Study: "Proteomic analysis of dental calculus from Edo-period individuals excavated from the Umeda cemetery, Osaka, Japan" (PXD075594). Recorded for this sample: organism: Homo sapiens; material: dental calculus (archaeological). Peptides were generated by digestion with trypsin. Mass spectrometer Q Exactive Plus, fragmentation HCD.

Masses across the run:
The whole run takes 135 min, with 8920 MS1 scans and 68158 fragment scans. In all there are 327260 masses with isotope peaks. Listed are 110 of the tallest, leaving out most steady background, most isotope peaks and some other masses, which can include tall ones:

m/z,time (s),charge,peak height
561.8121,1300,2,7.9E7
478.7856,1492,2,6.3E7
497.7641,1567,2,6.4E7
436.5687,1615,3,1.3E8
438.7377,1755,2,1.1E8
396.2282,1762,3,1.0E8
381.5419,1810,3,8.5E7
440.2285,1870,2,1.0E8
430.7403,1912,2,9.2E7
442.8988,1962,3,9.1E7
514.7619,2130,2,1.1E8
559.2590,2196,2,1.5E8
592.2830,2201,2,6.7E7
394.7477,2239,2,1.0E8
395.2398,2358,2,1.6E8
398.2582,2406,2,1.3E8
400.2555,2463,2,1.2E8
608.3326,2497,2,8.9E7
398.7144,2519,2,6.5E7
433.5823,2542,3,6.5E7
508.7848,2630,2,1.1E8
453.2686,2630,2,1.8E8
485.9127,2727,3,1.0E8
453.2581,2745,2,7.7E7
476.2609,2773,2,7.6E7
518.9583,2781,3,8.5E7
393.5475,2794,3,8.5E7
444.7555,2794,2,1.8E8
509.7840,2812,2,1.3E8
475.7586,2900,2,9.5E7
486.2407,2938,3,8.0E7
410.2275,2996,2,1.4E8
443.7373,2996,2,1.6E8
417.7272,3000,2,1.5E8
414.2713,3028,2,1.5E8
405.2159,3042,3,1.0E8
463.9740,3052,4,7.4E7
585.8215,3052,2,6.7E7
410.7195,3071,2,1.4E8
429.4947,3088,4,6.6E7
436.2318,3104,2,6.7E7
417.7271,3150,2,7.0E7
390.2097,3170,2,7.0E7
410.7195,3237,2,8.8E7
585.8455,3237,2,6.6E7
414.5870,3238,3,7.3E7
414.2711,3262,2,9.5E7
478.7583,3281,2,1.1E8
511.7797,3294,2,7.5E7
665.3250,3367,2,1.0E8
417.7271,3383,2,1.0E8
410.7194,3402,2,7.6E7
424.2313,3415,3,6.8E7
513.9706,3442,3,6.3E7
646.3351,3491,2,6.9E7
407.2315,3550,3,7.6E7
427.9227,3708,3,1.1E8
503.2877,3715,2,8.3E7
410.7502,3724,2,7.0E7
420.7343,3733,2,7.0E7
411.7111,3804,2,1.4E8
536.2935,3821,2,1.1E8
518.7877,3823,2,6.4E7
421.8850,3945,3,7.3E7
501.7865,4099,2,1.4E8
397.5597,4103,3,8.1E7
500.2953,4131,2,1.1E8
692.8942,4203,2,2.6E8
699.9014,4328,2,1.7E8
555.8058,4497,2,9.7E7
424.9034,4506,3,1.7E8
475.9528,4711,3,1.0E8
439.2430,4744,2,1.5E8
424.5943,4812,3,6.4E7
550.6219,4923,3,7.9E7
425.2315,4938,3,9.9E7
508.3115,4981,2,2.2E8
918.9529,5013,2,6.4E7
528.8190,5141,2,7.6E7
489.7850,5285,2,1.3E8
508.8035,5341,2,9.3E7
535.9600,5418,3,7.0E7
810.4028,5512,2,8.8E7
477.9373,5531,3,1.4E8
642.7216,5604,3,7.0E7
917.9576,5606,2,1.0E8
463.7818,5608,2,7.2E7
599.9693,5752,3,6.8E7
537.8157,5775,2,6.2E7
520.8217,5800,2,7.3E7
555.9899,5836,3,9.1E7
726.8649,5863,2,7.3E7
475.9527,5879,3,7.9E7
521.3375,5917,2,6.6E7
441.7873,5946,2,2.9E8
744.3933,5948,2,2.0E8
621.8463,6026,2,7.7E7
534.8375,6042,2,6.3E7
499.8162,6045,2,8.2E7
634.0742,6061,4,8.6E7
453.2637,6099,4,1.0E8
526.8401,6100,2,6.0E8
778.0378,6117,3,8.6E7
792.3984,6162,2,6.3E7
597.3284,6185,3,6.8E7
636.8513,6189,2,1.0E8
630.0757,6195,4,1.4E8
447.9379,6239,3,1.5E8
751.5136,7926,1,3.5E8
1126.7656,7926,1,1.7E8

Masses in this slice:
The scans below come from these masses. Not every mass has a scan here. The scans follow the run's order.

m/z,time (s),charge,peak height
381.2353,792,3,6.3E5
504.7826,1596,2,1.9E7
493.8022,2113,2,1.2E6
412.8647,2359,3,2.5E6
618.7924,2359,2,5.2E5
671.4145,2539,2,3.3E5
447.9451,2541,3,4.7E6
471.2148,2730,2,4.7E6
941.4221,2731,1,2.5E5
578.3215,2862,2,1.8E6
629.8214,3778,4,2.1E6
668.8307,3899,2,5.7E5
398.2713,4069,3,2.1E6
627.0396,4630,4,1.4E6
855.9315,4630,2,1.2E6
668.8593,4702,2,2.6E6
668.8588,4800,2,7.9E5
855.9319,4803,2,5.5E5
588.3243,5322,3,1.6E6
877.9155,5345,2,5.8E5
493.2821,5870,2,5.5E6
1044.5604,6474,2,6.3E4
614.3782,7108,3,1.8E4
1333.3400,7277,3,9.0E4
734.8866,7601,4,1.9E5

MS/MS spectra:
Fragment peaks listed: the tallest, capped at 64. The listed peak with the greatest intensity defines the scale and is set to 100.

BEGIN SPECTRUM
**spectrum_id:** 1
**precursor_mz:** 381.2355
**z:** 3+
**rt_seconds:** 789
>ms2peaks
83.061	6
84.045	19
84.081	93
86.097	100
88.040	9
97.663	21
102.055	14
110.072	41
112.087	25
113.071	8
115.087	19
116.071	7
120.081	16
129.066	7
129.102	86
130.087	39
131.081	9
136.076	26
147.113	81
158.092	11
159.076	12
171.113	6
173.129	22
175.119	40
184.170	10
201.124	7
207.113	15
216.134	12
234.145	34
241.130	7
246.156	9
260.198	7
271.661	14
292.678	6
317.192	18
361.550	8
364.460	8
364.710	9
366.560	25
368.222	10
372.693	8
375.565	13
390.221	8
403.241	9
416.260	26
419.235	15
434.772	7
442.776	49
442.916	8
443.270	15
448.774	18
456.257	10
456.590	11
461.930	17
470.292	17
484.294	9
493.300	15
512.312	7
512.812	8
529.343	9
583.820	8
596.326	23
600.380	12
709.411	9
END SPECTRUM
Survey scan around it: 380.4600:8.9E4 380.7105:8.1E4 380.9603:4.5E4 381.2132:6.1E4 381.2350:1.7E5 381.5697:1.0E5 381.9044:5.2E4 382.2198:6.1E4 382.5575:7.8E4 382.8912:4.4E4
Top hit: TRAGRAIVAAR
How sure: 0.98
Fragment annotation: 175.119: y1 +R, 246.156: y2 +A, 317.192: y3 +A, 416.260: y4 +V, 529.343: y5 +I, 600.380: y6 +A, 442.776: y9²⁺ +AGR, 271.661: b5²⁺, 448.774: b9²⁺, 484.294: b10²⁺ +A, 158.092: y1-NH3, 512.312: y5-NH3, 241.130: b2-NH3, 596.326: b6-NH3, 709.411: b7-NH3, 375.565: parent-NH3³⁺, 86.097: immonium L/I, 112.087: immonium R-NH3

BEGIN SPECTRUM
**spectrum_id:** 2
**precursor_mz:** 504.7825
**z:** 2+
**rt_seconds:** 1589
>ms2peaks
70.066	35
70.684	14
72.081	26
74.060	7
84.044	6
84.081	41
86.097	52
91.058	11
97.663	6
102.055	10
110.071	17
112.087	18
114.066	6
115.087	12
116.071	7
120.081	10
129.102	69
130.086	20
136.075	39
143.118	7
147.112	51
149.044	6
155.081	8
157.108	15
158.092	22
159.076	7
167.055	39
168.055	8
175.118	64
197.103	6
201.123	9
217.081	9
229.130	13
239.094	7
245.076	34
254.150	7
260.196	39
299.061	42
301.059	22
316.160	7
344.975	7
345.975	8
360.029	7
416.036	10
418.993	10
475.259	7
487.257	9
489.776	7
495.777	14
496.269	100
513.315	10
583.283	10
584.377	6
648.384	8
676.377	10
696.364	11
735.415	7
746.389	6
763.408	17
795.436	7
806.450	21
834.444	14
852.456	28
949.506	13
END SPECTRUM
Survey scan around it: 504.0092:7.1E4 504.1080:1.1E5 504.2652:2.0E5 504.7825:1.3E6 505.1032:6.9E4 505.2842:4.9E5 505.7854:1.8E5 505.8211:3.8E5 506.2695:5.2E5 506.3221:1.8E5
Top hit: RGVISYSAR
How sure: 0.99
Fragment annotation: 175.118: y1 +R, 583.283: y5, 696.364: y6 +I, 795.436: y7 +V, 852.456: y8 +G, 513.315: b5, 676.377: b6 +Y, 763.408: b7 +S, 834.444: b8 +A, 157.108: y1-H2O, 158.092: y1-NH3, 229.130: y2-NH3, 316.160: y3-NH3, 197.103: b2-NH3, 746.389: b7-NH3, 648.384: a6, 735.415: a7, 806.450: a8, 495.777: parent-H2O²⁺, 496.269: parent-NH3²⁺, 72.081: immonium V, 86.097: immonium L/I, 112.087: immonium R-NH3, 136.075: immonium Y

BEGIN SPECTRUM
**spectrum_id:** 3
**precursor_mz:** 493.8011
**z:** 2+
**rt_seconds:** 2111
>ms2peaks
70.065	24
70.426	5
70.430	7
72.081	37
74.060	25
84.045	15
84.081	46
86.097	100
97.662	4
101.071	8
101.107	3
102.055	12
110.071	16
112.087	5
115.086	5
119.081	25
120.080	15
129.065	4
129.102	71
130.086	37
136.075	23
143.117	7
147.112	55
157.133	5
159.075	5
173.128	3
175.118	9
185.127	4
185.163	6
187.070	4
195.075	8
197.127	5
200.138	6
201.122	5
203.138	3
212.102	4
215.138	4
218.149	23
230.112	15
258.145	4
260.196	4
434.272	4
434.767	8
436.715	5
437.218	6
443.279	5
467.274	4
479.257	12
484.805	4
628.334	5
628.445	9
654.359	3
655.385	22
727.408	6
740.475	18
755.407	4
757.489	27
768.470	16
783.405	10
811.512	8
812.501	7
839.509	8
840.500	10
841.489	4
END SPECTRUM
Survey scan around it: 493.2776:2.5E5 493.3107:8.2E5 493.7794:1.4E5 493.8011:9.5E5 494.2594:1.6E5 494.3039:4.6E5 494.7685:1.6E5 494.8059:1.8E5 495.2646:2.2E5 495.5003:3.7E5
Top hit: TQELRVLK
How sure: 0.99
Fragment annotation: 147.112: y1 +K, 260.196: y2 +L, 628.445: y5 +LRV, 757.489: y6 +E, 443.279: y7²⁺ +Q, 230.112: b2 +TQ, 628.334: b5 +ELR, 727.408: b6 +V, 840.500: b7 +L, 129.102: y1-H2O, 130.086: y1-NH3, 740.475: y6-NH3, 434.272: y7-H2O²⁺, 434.767: y7-NH3²⁺, 212.102: b2-H2O, 74.060: a1, 72.081: immonium V, 84.045: immonium E-H2O, 84.081: immonium K-NH3, 86.097: immonium L/I, 101.071: immonium Q, 101.107: immonium K, 102.055: immonium E, 112.087: immonium R-NH3

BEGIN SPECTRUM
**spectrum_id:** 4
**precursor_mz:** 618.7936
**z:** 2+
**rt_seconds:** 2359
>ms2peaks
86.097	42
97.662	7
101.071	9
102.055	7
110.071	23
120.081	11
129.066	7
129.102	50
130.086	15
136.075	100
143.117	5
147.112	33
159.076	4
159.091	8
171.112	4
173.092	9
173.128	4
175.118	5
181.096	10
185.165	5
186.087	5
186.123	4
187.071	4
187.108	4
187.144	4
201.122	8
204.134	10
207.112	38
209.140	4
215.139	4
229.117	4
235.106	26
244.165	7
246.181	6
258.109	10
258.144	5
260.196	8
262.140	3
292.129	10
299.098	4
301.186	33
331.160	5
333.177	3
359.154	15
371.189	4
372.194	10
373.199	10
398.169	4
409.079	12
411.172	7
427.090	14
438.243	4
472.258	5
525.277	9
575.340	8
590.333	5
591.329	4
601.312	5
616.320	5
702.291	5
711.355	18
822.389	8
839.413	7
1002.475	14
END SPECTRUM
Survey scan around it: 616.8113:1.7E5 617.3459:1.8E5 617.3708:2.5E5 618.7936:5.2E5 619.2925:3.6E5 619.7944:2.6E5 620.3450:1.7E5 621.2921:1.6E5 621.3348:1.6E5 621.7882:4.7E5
Top hit: YAYQWSHPGK
How sure: 0.99
Fragment annotation: 147.112: y1 +K, 204.134: y2 +G, 301.186: y3 +P, 438.243: y4 +H, 525.277: y5 +S, 711.355: y6 +W, 839.413: y7 +Q, 1002.475: y8 +Y, 235.106: b2 +YA, 398.169: b3 +Y, 129.102: y1-H2O, 130.086: y1-NH3, 186.123: y2-H2O, 187.108: y2-NH3, 822.389: y7-NH3, 207.112: a2, 292.129: internal YQ, 101.071: immonium Q, 110.071: immonium H, 136.075: immonium Y, 159.091: immonium W

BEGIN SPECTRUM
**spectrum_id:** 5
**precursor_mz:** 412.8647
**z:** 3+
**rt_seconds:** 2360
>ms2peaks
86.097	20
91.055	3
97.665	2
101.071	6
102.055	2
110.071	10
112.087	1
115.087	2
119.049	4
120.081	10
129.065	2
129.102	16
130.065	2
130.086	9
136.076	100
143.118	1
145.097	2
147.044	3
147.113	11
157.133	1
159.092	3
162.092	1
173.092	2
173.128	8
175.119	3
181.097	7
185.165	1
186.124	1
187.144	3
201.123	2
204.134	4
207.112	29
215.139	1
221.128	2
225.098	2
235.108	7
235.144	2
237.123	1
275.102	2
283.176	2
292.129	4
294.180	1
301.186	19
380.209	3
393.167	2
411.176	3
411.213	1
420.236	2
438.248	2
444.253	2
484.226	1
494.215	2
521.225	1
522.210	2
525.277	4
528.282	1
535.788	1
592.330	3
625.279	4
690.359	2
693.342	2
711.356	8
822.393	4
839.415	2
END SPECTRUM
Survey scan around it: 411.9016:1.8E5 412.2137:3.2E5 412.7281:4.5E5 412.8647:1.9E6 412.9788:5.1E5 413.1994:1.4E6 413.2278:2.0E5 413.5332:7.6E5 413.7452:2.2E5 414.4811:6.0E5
The same neutral mass as scan 4, in a different charge state and at about the same time. Shared peaks include scan 4's b2, y1, y2, y3, y4, y5, y6 and y7.
Top hit: YAYQWSHPGK
How sure: 0.99
Fragment annotation: 147.113: y1 +K, 204.134: y2 +G, 301.186: y3 +P, 438.248: y4 +H, 525.277: y5 +S, 711.356: y6 +W, 839.415: y7 +Q, 235.108: b2 +YA, 129.102: y1-H2O, 130.086: y1-NH3, 186.124: y2-H2O, 283.176: y3-H2O, 420.236: y4-H2O, 693.342: y6-H2O, 822.393: y7-NH3, 207.112: a2, 225.098: internal SH, 292.129: internal YQ, 393.167: internal WSH-H2O, 411.176: internal WSH, 101.071: immonium Q, 110.071: immonium H, 136.076: immonium Y, 159.092: immonium W

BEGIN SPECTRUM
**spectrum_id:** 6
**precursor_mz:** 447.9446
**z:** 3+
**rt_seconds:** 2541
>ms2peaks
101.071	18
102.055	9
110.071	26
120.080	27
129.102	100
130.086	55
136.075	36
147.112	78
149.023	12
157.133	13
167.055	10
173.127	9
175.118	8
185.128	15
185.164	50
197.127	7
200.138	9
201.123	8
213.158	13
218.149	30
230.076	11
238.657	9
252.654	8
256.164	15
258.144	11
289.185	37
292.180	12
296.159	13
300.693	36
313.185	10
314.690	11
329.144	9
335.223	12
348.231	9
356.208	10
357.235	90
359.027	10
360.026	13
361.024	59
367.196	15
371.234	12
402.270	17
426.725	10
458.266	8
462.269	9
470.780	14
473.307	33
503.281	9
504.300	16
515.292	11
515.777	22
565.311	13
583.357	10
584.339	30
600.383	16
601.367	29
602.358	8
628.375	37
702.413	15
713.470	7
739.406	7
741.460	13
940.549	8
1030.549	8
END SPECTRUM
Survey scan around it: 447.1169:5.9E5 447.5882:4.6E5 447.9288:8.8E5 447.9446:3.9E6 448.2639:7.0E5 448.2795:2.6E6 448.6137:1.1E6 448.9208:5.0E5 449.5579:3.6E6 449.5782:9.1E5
Top hit: TKRELIQAIAAK
How sure: 0.99
Fragment annotation: 147.112: y1 +K, 218.149: y2 +A, 289.185: y3 +A, 402.270: y4 +I, 473.307: y5 +A, 601.367: y6 +Q, 515.292: b4, 628.375: b5 +L, 314.690: b5²⁺, 741.460: b6 +I, 371.234: b6²⁺, 940.549: b8 +QA, 470.780: b8²⁺, 129.102: y1-H2O, 130.086: y1-NH3, 200.138: y2-H2O, 201.123: y2-NH3, 584.339: y6-NH3, 462.269: b8-NH3²⁺, 600.383: a5, 256.164: internal AIA, 313.185: internal IQA, 101.071: immonium Q, 102.055: immonium E

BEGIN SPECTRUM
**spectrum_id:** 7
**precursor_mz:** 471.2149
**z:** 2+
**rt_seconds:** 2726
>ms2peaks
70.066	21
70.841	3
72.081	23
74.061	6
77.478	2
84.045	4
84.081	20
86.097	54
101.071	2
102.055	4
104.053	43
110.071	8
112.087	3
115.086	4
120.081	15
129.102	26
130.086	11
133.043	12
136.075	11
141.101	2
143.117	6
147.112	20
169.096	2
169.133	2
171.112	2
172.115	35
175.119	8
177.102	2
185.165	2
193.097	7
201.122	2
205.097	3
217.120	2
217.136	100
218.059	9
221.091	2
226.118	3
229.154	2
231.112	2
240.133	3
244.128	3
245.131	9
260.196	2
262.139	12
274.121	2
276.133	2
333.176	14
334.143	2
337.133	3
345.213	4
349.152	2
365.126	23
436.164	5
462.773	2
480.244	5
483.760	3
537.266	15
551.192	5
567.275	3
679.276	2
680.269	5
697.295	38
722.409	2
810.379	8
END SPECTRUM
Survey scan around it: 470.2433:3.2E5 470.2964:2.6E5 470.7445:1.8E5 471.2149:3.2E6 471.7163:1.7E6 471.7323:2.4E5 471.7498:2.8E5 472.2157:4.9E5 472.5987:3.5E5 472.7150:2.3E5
Top hit: MIC[Carbamidomethyl]GFADK
How sure: 0.99
Fragment annotation: 147.112: y1 +K, 262.139: y2 +D, 333.176: y3 +A, 480.244: y4 +F, 537.266: y5 +G, 697.295: y6 +C[Carbamidomethyl], 349.152: y6²⁺, 810.379: y7 +I, 245.131: b2 +MI, 129.102: y1-H2O, 130.086: y1-NH3, 244.128: y2-H2O, 680.269: y6-NH3, 217.136: a2, 177.102: internal GF-CO, 205.097: internal GF, 218.059: internal C[Carbamidomethyl]G, 274.121: internal IC[Carbamidomethyl], 276.133: internal GFA, 365.126: internal C[Carbamidomethyl]GF, 436.164: internal C[Carbamidomethyl]GFA, 84.081: immonium K-NH3, 86.097: immonium L/I, 104.053: immonium M, 120.081: immonium F, 133.043: immonium C(cam)

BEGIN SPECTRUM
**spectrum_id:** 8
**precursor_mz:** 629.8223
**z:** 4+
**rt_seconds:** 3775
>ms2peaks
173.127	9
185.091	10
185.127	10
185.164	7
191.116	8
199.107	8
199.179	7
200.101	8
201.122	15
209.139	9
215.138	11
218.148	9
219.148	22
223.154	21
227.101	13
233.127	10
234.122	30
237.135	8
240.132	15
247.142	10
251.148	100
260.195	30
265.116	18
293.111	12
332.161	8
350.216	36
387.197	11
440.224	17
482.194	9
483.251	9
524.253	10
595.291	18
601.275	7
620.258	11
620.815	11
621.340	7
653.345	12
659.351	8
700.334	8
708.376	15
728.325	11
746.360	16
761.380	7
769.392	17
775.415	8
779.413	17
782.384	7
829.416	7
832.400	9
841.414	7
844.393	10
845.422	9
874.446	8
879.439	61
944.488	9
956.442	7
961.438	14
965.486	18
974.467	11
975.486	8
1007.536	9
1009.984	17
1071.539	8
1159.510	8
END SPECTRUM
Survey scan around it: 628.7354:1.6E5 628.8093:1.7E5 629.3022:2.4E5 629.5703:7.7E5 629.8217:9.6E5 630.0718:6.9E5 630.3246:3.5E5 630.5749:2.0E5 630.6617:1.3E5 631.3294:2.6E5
Top hit: LHVFAGSEHPYAAQKPETYEIK isolated at M+1
How sure: 0.99
Fragment annotation: 260.195: y2 +IK, 653.345: y5 +TYE, 782.384: y6 +E, 879.439: y7 +P, 440.224: y7²⁺, 1007.536: y8 +K, 769.392: y13²⁺, 974.467: y17²⁺, 1009.984: y18²⁺ +A, 251.148: b2 +LH, 350.216: b3 +V, 841.414: b8, 829.416: y14-NH3²⁺, 223.154: a2, 199.107: internal PE-CO, 200.101: internal AQ, 219.148: internal VF-CO, 227.101: internal PE, 247.142: internal VF, 265.116: internal TY, 293.111: internal YE, 332.161: internal PYA, 483.251: internal QKPE, 659.351: internal PYAAQK

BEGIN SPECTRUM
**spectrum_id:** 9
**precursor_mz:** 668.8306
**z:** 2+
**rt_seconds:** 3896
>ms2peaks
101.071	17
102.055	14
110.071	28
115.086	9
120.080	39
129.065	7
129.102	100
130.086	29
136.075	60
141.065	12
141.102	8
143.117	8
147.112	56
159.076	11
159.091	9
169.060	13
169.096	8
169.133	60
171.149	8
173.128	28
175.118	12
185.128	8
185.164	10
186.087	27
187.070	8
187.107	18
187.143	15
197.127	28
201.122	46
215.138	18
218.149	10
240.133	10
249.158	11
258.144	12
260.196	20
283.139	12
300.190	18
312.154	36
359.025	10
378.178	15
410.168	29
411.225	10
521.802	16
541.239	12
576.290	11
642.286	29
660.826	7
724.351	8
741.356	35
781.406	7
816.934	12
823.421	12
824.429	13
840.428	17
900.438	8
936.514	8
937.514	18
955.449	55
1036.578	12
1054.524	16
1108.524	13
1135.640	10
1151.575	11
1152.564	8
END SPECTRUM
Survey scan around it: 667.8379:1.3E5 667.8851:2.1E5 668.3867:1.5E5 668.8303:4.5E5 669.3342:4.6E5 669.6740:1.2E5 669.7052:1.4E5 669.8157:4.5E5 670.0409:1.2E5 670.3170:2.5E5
Top hit: ANPVDVVTYC[Carbamidomethyl]AK
How sure: 0.99
Fragment annotation: 147.112: y1 +K, 218.149: y2 +A, 378.178: y3 +C[Carbamidomethyl], 541.239: y4 +Y, 642.286: y5 +T, 741.356: y6 +V, 840.428: y7 +V, 955.449: y8 +D, 1054.524: y9 +V, 1151.575: y10 +P, 576.290: y10²⁺, 186.087: b2 +AN, 283.139: b3 +P, 129.102: y1-H2O, 130.086: y1-NH3, 201.122: y2-NH3, 169.060: b2-NH3, 300.190: internal VVT, 312.154: internal PVD, 411.225: internal PVDV, 136.075: immonium Y

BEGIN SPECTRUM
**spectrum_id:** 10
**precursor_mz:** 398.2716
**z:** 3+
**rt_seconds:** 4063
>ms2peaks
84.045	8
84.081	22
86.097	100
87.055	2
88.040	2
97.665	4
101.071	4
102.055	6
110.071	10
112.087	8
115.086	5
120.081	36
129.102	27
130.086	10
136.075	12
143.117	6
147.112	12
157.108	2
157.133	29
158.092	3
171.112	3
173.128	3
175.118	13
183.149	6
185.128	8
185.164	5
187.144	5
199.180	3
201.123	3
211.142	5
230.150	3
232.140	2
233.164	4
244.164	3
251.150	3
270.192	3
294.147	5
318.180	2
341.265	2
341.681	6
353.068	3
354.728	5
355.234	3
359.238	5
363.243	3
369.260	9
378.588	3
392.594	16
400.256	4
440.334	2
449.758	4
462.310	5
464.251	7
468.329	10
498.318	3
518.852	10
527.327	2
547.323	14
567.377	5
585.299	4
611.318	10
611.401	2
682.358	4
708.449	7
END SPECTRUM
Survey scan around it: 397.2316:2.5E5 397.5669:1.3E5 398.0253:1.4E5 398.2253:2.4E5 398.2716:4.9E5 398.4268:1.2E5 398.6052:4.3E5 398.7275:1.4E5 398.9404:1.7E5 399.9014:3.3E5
Top hit: RLVVPLRLAR
How sure: 0.99
Fragment annotation: 175.118: y1 +R, 359.238: y3 +LA, 363.243: y6²⁺ +PLR, 462.310: y8²⁺ +VV, 518.852: y9²⁺ +L, 270.192: b2 +RL, 369.260: b3 +V, 468.329: b4 +V, 157.108: y1-H2O, 158.092: y1-NH3, 498.318: y4-NH3, 611.401: y5-NH3, 708.449: y6-NH3, 354.728: y6-NH3²⁺, 341.265: a3, 440.334: a4, 392.594: parent-NH3³⁺, 86.097: immonium L/I, 112.087: immonium R-NH3

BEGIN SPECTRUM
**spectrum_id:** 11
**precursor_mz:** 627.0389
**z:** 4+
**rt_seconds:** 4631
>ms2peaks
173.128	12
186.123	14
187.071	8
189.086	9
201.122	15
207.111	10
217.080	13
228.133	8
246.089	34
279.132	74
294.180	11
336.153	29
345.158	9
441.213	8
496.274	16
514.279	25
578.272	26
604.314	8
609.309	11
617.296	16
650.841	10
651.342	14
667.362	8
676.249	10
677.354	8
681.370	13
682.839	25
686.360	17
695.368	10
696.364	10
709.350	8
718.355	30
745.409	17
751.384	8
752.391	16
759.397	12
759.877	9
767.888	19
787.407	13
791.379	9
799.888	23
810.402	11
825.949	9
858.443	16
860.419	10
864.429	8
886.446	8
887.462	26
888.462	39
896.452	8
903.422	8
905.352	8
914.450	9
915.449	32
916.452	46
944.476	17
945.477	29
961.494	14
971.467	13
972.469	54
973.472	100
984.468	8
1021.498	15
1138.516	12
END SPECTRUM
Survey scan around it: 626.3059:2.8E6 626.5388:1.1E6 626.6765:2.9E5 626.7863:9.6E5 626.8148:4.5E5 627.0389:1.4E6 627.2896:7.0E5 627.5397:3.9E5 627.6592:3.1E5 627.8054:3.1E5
Top hit: none found

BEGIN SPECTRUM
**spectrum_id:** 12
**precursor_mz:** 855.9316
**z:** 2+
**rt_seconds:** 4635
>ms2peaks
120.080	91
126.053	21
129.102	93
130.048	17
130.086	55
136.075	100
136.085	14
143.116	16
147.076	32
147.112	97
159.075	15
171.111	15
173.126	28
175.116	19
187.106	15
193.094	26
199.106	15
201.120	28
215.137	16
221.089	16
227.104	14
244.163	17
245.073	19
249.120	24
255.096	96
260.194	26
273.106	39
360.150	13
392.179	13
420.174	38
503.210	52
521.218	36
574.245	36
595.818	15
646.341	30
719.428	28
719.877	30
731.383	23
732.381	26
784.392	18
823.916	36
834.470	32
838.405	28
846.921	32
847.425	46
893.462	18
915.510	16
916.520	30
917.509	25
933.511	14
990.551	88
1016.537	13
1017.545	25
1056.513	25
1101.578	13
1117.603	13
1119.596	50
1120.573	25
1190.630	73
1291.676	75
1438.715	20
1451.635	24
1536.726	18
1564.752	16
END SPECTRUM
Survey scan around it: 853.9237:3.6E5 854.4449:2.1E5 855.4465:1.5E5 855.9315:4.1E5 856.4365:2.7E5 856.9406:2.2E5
Top hit: [Acetyl]-TEFTADGIDRTTTLK
How sure: 0.99
Fragment annotation: 147.112: y1 +K, 260.194: y2 +L, 719.428: y6, 834.470: y7 +D, 1119.596: y10 +DGI, 1190.630: y11 +A, 595.818: y11²⁺, 1291.676: y12 +T, 646.341: y12²⁺, 719.877: y13²⁺ +F, 784.392: y14²⁺ +E, 273.106: b2 +[Acetyl]-TE, 420.174: b3 +F, 521.218: b4 +T, 1451.635: b13, 1564.752: b14 +L, 129.102: y1-H2O, 130.086: y1-NH3, 1101.578: y10-H2O, 255.096: b2-H2O, 503.210: b4-H2O, 574.245: b5-H2O, 392.179: a3, 846.921: parent-H2O²⁺, 847.425: parent-NH3²⁺, 143.116: internal GI-CO, 171.111: internal GI, 215.137: internal TL, 249.120: internal FT, 120.080: immonium F

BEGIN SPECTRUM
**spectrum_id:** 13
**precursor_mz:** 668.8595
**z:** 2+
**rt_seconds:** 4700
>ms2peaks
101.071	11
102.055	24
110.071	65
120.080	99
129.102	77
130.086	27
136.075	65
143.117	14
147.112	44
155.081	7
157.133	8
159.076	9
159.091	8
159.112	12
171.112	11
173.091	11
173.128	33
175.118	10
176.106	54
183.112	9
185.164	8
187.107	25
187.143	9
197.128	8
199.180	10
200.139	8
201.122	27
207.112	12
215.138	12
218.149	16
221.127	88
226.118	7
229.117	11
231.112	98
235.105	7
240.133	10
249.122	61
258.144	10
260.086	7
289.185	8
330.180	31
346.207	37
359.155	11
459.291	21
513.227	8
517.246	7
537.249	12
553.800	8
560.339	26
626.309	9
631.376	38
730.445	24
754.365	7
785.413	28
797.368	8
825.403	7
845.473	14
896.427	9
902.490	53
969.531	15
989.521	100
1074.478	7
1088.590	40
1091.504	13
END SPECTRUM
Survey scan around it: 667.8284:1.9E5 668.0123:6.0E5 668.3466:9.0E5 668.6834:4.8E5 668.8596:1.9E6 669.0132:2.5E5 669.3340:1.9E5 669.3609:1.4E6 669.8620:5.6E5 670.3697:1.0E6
Top hit: FTVSGDVATLGAAK
How sure: 0.99
Fragment annotation: 147.112: y1 +K, 218.149: y2 +A, 289.185: y3 +A, 346.207: y4 +G, 459.291: y5 +L, 560.339: y6 +T, 631.376: y7 +A, 730.445: y8 +V, 845.473: y9 +D, 902.490: y10 +G, 989.521: y11 +S, 1088.590: y12 +V, 249.122: b2 +FT, 129.102: y1-H2O, 130.086: y1-NH3, 200.139: y2-H2O, 201.122: y2-NH3, 231.112: b2-H2O, 330.180: b3-H2O, 221.127: a2, 143.117: internal VA-CO, 155.081: internal AT-H2O, 159.112: internal VS-CO, 171.112: internal VA, 173.091: internal AT, 187.107: internal VS, 187.143: internal TL-CO, 197.128: internal TL-H2O, 215.138: internal TL, 260.086: internal SGD, 359.155: internal VSGD, 120.080: immonium F

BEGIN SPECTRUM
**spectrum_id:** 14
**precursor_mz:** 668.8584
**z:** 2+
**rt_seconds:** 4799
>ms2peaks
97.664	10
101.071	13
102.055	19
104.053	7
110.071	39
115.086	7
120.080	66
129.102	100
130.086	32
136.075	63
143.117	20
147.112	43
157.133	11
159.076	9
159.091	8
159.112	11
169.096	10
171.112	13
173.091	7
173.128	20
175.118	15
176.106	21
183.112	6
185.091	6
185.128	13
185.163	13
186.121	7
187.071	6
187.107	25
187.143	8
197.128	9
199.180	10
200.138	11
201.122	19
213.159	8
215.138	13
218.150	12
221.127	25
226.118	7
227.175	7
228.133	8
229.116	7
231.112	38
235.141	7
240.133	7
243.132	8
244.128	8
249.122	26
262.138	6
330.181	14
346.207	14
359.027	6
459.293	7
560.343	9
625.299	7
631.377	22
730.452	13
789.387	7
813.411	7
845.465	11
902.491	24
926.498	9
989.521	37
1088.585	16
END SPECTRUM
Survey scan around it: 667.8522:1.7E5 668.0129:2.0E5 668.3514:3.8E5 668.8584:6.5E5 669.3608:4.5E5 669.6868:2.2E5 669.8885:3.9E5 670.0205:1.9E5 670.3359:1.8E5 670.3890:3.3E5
Same precursor as scan 13, but 2 min later. The peaks in common include scan 13's y5, y6, y7, y8, y9, y10, y11 and y12.
Top hit: FTVSGDVATLGAAK
How sure: 0.99
Fragment annotation: 147.112: y1 +K, 218.150: y2 +A, 346.207: y4 +GA, 459.293: y5 +L, 560.343: y6 +T, 631.377: y7 +A, 730.452: y8 +V, 845.465: y9 +D, 902.491: y10 +G, 989.521: y11 +S, 1088.585: y12 +V, 249.122: b2 +FT, 129.102: y1-H2O, 130.086: y1-NH3, 200.138: y2-H2O, 201.122: y2-NH3, 231.112: b2-H2O, 330.181: b3-H2O, 221.127: a2, 143.117: internal VA-CO, 159.112: internal VS-CO, 169.096: internal VS-H2O, 171.112: internal VA, 173.091: internal AT, 187.107: internal VS, 187.143: internal TL-CO, 197.128: internal TL-H2O, 215.138: internal TL, 226.118: internal VSG-H2O, 244.128: internal VSG, 120.080: immonium F

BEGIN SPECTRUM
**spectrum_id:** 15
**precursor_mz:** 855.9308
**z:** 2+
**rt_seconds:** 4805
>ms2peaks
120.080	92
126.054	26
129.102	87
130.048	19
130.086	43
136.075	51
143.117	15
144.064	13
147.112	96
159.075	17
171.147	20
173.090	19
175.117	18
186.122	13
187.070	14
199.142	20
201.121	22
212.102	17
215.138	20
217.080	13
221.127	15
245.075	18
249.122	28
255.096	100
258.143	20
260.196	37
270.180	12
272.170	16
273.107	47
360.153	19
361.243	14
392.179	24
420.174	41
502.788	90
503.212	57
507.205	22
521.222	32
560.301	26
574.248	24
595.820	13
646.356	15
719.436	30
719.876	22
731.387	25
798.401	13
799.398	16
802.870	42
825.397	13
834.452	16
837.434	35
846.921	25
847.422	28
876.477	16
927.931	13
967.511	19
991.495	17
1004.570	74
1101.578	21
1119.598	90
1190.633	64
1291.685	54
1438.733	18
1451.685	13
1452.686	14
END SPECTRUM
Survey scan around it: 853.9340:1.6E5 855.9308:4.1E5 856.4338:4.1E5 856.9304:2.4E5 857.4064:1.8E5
The same precursor as scan 12, but 3 min later. The peaks in common include scan 12's y1, y2, y6, y10, y11, y11²⁺, y12 and y13²⁺.
Top hit: [Acetyl]-TEFTADGIDRTTTLK
How sure: 0.99
Fragment annotation: 147.112: y1 +K, 260.196: y2 +L, 361.243: y3 +T, 719.436: y6 +RTT, 1004.570: y9 +GID, 502.788: y9²⁺, 1119.598: y10 +D, 560.301: y10²⁺, 1190.633: y11 +A, 595.820: y11²⁺, 1291.685: y12 +T, 1438.733: y13 +F, 719.876: y13²⁺, 144.064: b1 +[Acetyl]-T, 273.107: b2 +E, 420.174: b3 +F, 521.222: b4 +T, 129.102: y1-H2O, 130.086: y1-NH3, 1101.578: y10-H2O, 255.096: b2-H2O, 503.212: b4-H2O, 574.248: b5-H2O, 392.179: a3, 846.921: parent-H2O²⁺, 847.422: parent-NH3²⁺, 159.075: internal AD-CO, 173.090: internal TA, 187.070: internal AD, 215.138: internal TL, 221.127: internal FT-CO, 249.122: internal FT, 120.080: immonium F

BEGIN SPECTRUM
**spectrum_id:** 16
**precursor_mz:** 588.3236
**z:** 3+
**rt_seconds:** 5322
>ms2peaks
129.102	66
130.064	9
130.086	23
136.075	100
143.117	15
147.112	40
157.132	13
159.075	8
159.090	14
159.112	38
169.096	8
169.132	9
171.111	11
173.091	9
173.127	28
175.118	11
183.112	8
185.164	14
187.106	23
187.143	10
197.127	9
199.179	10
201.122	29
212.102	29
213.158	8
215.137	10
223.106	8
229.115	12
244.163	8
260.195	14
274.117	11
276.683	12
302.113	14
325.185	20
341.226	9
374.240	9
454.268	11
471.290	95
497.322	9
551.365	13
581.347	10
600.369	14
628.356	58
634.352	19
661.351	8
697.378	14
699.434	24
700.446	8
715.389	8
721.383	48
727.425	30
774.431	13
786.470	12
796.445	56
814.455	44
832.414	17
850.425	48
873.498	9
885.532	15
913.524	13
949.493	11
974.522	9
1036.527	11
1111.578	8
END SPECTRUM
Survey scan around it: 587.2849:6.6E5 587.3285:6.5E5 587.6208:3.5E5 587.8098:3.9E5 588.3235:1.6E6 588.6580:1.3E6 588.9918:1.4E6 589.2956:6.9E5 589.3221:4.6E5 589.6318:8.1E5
Top hit: AVRGLMVSVESYPNLK
How sure: 0.99
Fragment annotation: 147.112: y1 +K, 260.195: y2 +L, 374.240: y3 +N, 471.290: y4 +P, 634.352: y5 +Y, 721.383: y6 +S, 850.425: y7 +E, 949.493: y8 +V, 1036.527: y9 +S, 171.111: b2 +AV, 628.356: b6, 727.425: b7 +V, 814.455: b8 +S, 913.524: b9 +V, 129.102: y1-H2O, 130.086: y1-NH3, 454.268: y4-NH3, 832.414: y7-H2O, 796.445: b8-H2O, 1111.578: b11-H2O, 143.117: a2, 699.434: a7, 885.532: a9, 159.112: internal VS-CO, 169.096: internal VS-H2O, 187.106: internal VS, 201.122: internal VE-CO, 212.102: internal PN, 229.115: internal VE, 325.185: internal PNL, 136.075: immonium Y

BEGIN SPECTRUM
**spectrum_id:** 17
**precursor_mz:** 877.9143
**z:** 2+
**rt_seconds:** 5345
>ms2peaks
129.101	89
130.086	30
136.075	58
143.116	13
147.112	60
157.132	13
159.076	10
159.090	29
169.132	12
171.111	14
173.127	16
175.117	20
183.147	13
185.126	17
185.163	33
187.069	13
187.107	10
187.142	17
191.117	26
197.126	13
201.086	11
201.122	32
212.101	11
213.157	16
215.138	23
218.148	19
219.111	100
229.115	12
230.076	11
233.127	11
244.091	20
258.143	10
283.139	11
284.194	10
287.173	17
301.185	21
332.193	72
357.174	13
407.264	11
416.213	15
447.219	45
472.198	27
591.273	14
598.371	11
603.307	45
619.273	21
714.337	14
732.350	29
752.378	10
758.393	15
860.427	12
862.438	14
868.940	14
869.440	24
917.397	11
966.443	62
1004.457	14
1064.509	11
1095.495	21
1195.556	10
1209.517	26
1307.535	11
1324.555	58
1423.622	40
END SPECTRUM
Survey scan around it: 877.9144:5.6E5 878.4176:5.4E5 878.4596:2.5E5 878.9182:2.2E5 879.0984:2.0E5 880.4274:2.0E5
Top hit: FAIVDNESFEGVDNAK
How sure: 0.99
Fragment annotation: 147.112: y1 +K, 218.148: y2 +A, 447.219: y4 +DN, 603.307: y6 +GV, 732.350: y7 +E, 966.443: y9 +SF, 1095.495: y10 +E, 1209.517: y11 +N, 1324.555: y12 +D, 219.111: b2 +FA, 332.193: b3 +I, 1423.622: b13, 129.101: y1-H2O, 130.086: y1-NH3, 201.122: y2-NH3, 714.337: y7-H2O, 1307.535: y12-NH3, 191.117: a2, 157.132: internal AI-CO, 159.076: internal EG-CO, 185.126: internal AI, 185.163: internal IV-CO, 187.069: internal EG, 213.157: internal IV, 230.076: internal DN, 244.091: internal NE, 284.194: internal AIV

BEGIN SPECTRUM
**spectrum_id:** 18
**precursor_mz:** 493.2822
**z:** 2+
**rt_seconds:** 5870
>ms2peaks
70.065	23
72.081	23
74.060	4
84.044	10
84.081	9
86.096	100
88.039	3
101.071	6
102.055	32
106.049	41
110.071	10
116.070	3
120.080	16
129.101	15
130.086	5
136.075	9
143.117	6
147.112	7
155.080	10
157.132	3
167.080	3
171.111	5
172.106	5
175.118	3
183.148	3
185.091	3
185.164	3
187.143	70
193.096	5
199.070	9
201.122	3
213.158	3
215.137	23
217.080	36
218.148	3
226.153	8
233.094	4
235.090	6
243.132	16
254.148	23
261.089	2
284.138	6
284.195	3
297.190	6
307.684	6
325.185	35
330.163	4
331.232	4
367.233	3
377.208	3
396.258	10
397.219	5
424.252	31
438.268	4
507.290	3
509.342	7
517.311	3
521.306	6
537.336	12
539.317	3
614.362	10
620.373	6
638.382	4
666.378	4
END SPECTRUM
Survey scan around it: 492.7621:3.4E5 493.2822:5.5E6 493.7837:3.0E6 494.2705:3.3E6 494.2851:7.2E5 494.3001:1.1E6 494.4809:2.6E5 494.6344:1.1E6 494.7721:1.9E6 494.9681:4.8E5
Top hit: TLPGVAVLES
How sure: 0.80
Fragment annotation: 106.049: y1 +S, 235.090: y2 +E, 215.137: b2 +TL, 539.317: b6, 638.382: b7 +V, 88.039: y1-H2O, 217.080: y2-H2O, 330.163: y3-H2O, 521.306: b6-H2O, 620.373: b7-H2O, 74.060: a1, 187.143: a2, 284.195: a3, 143.117: internal VA-CO, 155.080: internal PG, 171.111: internal VA, 185.164: internal VL-CO, 213.158: internal VL, 243.132: internal LE, 254.148: internal PGV, 325.185: internal PGVA, 367.233: internal LPGV, 424.252: internal PGVAV, 537.336: internal PGVAVL, 70.065: immonium P, 72.081: immonium V, 84.044: immonium E-H2O, 86.096: immonium L/I, 102.055: immonium E

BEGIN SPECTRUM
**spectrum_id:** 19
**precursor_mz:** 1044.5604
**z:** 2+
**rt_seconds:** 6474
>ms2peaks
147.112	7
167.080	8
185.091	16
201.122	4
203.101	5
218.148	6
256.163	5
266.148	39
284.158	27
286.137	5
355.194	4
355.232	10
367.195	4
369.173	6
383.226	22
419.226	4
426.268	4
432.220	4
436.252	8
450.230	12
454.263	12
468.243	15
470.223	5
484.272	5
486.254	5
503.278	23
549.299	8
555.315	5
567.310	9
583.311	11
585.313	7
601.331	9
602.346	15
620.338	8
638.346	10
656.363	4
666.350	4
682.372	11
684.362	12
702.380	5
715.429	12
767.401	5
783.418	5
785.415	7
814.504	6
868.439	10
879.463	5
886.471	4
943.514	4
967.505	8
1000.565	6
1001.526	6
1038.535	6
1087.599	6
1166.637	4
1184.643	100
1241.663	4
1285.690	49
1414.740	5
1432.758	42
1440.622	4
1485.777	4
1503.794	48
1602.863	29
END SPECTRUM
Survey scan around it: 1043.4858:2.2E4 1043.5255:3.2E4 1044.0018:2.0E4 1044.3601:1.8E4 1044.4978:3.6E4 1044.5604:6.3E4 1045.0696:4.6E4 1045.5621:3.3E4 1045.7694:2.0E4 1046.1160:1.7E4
Top hit: TTPSVVAFTPSGEVLVGEVAK
How sure: 0.99
Fragment annotation: 147.112: y1 +K, 218.148: y2 +A, 503.278: y5 +GEV, 602.346: y6 +V, 715.429: y7 +L, 814.504: y8 +V, 1000.565: y10 +GE, 1087.599: y11 +S, 1184.643: y12 +P, 1285.690: y13 +T, 1432.758: y14 +F, 1503.794: y15 +A, 1602.863: y16 +V, 943.514: y19²⁺ +PSV, 203.101: b2 +TT, 486.254: b5 +PSV, 656.363: b7 +VA, 1001.526: b10 +FTP, 201.122: y2-NH3, 1166.637: y12-H2O, 1414.740: y14-H2O, 1485.777: y15-H2O, 185.091: b2-H2O, 369.173: b4-H2O, 468.243: b5-H2O, 567.310: b6-H2O, 638.346: b7-H2O, 785.415: b8-H2O, 266.148: internal PSV-H2O, 284.158: internal PSV, 286.137: internal TPS, 383.226: internal PSVV, 419.226: internal VAFT, 454.263: internal PSVVA, 470.223: internal PSGEV, 601.331: internal PSVVAF

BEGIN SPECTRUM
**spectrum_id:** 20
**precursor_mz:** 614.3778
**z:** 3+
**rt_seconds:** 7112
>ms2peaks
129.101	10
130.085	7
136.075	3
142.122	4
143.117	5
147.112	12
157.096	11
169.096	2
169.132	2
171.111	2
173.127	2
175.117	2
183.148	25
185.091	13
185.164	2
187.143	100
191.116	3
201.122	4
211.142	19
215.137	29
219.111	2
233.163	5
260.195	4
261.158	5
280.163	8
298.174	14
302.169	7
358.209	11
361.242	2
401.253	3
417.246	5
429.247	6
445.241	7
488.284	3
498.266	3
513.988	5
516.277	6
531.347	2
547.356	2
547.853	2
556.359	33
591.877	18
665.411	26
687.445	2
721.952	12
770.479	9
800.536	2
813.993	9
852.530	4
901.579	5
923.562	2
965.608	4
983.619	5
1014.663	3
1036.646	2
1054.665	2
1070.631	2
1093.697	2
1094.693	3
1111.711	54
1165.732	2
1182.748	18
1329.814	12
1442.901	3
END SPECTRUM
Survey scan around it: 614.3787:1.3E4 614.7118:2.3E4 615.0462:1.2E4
Top hit: TISPLFAPLTLRGLTIK
How sure: 0.99
Fragment annotation: 147.112: y1 +K, 260.195: y2 +I, 361.242: y3 +T, 531.347: y5 +GL, 687.445: y6 +R, 800.536: y7 +L, 901.579: y8 +T, 1014.663: y9 +L, 1111.711: y10 +P, 556.359: y10²⁺, 1182.748: y11 +A, 591.877: y11²⁺, 1329.814: y12 +F, 665.411: y12²⁺, 1442.901: y13 +L, 721.952: y13²⁺, 770.479: y14²⁺ +P, 513.988: y14³⁺, 813.993: y15²⁺ +S, 215.137: b2 +TI, 302.169: b3 +S, 129.101: y1-H2O, 130.085: y1-NH3, 1093.697: y10-H2O, 1094.693: y10-NH3, 547.356: y10-H2O²⁺, 1165.732: y11-NH3, 187.143: a2, 143.117: internal GL-CO, 157.096: internal SP-CO, 169.096: internal AP, 171.111: internal GL, 173.127: internal IS-CO, 183.148: internal PL-CO, 185.091: internal SP, 191.116: internal FA-CO, 201.122: internal IS, 211.142: internal PL, 219.111: internal FA, 233.163: internal LF-CO, 261.158: internal LF, 280.163: internal ISP-H2O, 298.174: internal ISP, 358.209: internal PLF, 429.247: internal PLFA, 445.241: internal SPLF, 547.853: y10-H2O²⁺ iso1

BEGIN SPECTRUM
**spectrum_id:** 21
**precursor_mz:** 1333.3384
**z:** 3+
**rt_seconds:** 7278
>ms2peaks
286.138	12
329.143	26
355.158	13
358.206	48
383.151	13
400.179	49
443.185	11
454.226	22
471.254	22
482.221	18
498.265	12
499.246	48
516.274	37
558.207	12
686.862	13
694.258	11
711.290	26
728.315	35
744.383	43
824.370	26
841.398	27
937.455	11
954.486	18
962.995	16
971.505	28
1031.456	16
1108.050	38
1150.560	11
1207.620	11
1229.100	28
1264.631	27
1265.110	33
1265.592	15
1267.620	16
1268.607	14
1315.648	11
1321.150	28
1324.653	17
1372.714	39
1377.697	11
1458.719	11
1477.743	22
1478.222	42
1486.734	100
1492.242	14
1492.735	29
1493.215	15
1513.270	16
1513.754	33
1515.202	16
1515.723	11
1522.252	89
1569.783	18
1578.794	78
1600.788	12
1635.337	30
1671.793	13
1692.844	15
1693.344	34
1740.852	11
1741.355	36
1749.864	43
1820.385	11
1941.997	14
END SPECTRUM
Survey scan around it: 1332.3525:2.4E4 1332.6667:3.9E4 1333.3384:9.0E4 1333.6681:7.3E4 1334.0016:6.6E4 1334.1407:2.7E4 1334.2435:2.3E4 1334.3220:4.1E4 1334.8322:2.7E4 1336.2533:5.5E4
Top hit: AVDNVNDIIAPEIIGFDAADQRGLDQLM[Oxidation]IELDGTPNK isolated at M+1
How sure: 0.50
Other candidates: AVDNVNDIIAP[Oxidation]EIIGFDAADQRGLDQLMIELDGTPNK isolated at M+1, 0.40
These differ only in where the modification sits.
Fragment annotation, assuming the first: 358.206: y3 +PNK, 516.274: y5 +GT, 744.383: y7 +LD, 1486.734: y27²⁺, 1522.252: y28²⁺ +A, 1578.794: y29²⁺ +I, 1635.337: y30²⁺ +I, 1692.844: y31²⁺ +D, 1749.864: y32²⁺ +N, 286.138: b3 +AVD, 400.179: b4 +N, 499.246: b5 +V, 728.315: b7 +ND, 841.398: b8 +I, 954.486: b9 +I, 1741.355: b32²⁺, 1820.385: b34²⁺ +GT, 498.265: y5-H2O, 1478.222: y27-NH3²⁺, 1569.783: y29-H2O²⁺, 1740.852: y32-H2O²⁺, 383.151: b4-NH3, 482.221: b5-NH3, 711.290: b7-NH3, 824.370: b8-NH3, 937.455: b9-NH3, 471.254: a5, 329.143: internal VDN, 443.185: internal DNVN, 1693.344: y31²⁺ iso1

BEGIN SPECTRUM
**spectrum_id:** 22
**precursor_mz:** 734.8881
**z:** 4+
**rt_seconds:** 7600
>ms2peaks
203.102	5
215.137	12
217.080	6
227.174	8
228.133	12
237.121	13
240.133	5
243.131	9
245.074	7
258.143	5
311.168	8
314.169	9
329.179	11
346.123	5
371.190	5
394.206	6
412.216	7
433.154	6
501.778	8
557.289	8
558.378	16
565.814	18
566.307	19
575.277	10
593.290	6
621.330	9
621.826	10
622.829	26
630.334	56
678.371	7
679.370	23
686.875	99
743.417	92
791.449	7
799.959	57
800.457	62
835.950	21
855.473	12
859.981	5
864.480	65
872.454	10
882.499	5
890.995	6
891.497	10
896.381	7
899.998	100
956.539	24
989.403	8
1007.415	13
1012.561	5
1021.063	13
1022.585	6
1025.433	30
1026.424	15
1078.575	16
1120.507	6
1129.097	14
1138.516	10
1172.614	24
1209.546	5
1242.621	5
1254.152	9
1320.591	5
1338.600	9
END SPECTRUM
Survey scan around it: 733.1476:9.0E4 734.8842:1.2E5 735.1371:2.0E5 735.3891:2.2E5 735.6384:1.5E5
Top hit: AGVTTYSTDEIAELLIEQISEDVRRK
How sure: 0.99
Fragment annotation: 558.378: y4, 565.814: y9²⁺, 630.334: y10²⁺ +E, 686.875: y11²⁺ +I, 743.417: y12²⁺ +L, 799.959: y13²⁺ +L, 864.480: y14²⁺ +E, 899.998: y15²⁺ +A, 956.539: y16²⁺ +I, 1021.063: y17²⁺ +E, 1078.575: y18²⁺ +D, 1129.097: y19²⁺ +T, 1172.614: y20²⁺ +S, 1254.152: y21²⁺ +Y, 228.133: b3 +AGV, 329.179: b4 +T, 593.290: b6 +TY, 1025.433: b10, 1138.516: b11 +I, 1209.546: b12 +A, 1338.600: b13 +E, 872.454: y7-NH3, 621.330: y10-H2O²⁺, 621.826: y10-NH3²⁺, 791.449: y13-NH3²⁺, 855.473: y14-H2O²⁺, 890.995: y15-H2O²⁺, 311.168: b4-H2O, 412.216: b5-H2O, 575.277: b6-H2O, 1007.415: b10-H2O, 1120.507: b11-H2O, 1320.591: b13-H2O, 203.102: internal TT, 215.137: internal EI-CO, 217.080: internal TD, 227.174: internal LL, 240.133: internal GVT-H2O, 243.131: internal EI, 245.074: internal DE, 258.143: internal GVT, 314.169: internal EIA, 346.123: internal TDE, 371.190: internal IEQ, 433.154: internal STDE, 800.457: y13²⁺ iso1, 891.497: y15-H2O²⁺ iso1

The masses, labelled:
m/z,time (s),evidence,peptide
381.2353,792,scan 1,TRAGRAIVAAR
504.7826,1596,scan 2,RGVISYSAR
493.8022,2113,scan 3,TQELRVLK
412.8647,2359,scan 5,YAYQWSHPGK
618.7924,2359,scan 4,YAYQWSHPGK
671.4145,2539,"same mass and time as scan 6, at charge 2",TKRELIQAIAAK
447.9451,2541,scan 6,TKRELIQAIAAK
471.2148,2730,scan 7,MIC[Carbamidomethyl]GFADK
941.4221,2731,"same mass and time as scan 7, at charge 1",MIC[Carbamidomethyl]GFADK
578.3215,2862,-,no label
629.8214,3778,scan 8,LHVFAGSEHPYAAQKPETYEIK isolated at M+1
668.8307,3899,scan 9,ANPVDVVTYC[Carbamidomethyl]AK
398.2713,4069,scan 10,RLVVPLRLAR
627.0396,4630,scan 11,no label
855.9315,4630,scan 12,[Acetyl]-TEFTADGIDRTTTLK
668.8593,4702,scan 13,FTVSGDVATLGAAK
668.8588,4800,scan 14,FTVSGDVATLGAAK
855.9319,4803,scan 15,[Acetyl]-TEFTADGIDRTTTLK
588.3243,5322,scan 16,AVRGLMVSVESYPNLK
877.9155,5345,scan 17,FAIVDNESFEGVDNAK
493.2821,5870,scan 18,TLPGVAVLES (uncertain)
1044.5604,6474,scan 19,TTPSVVAFTPSGEVLVGEVAK
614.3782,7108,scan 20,TISPLFAPLTLRGLTIK
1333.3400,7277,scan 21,AVDNVNDIIAPEIIGFDAADQRGLDQLM[Oxidation]IELDGTPNK isolated at M+1 (site uncertain)
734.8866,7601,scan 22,AGVTTYSTDEIAELLIEQISEDVRRK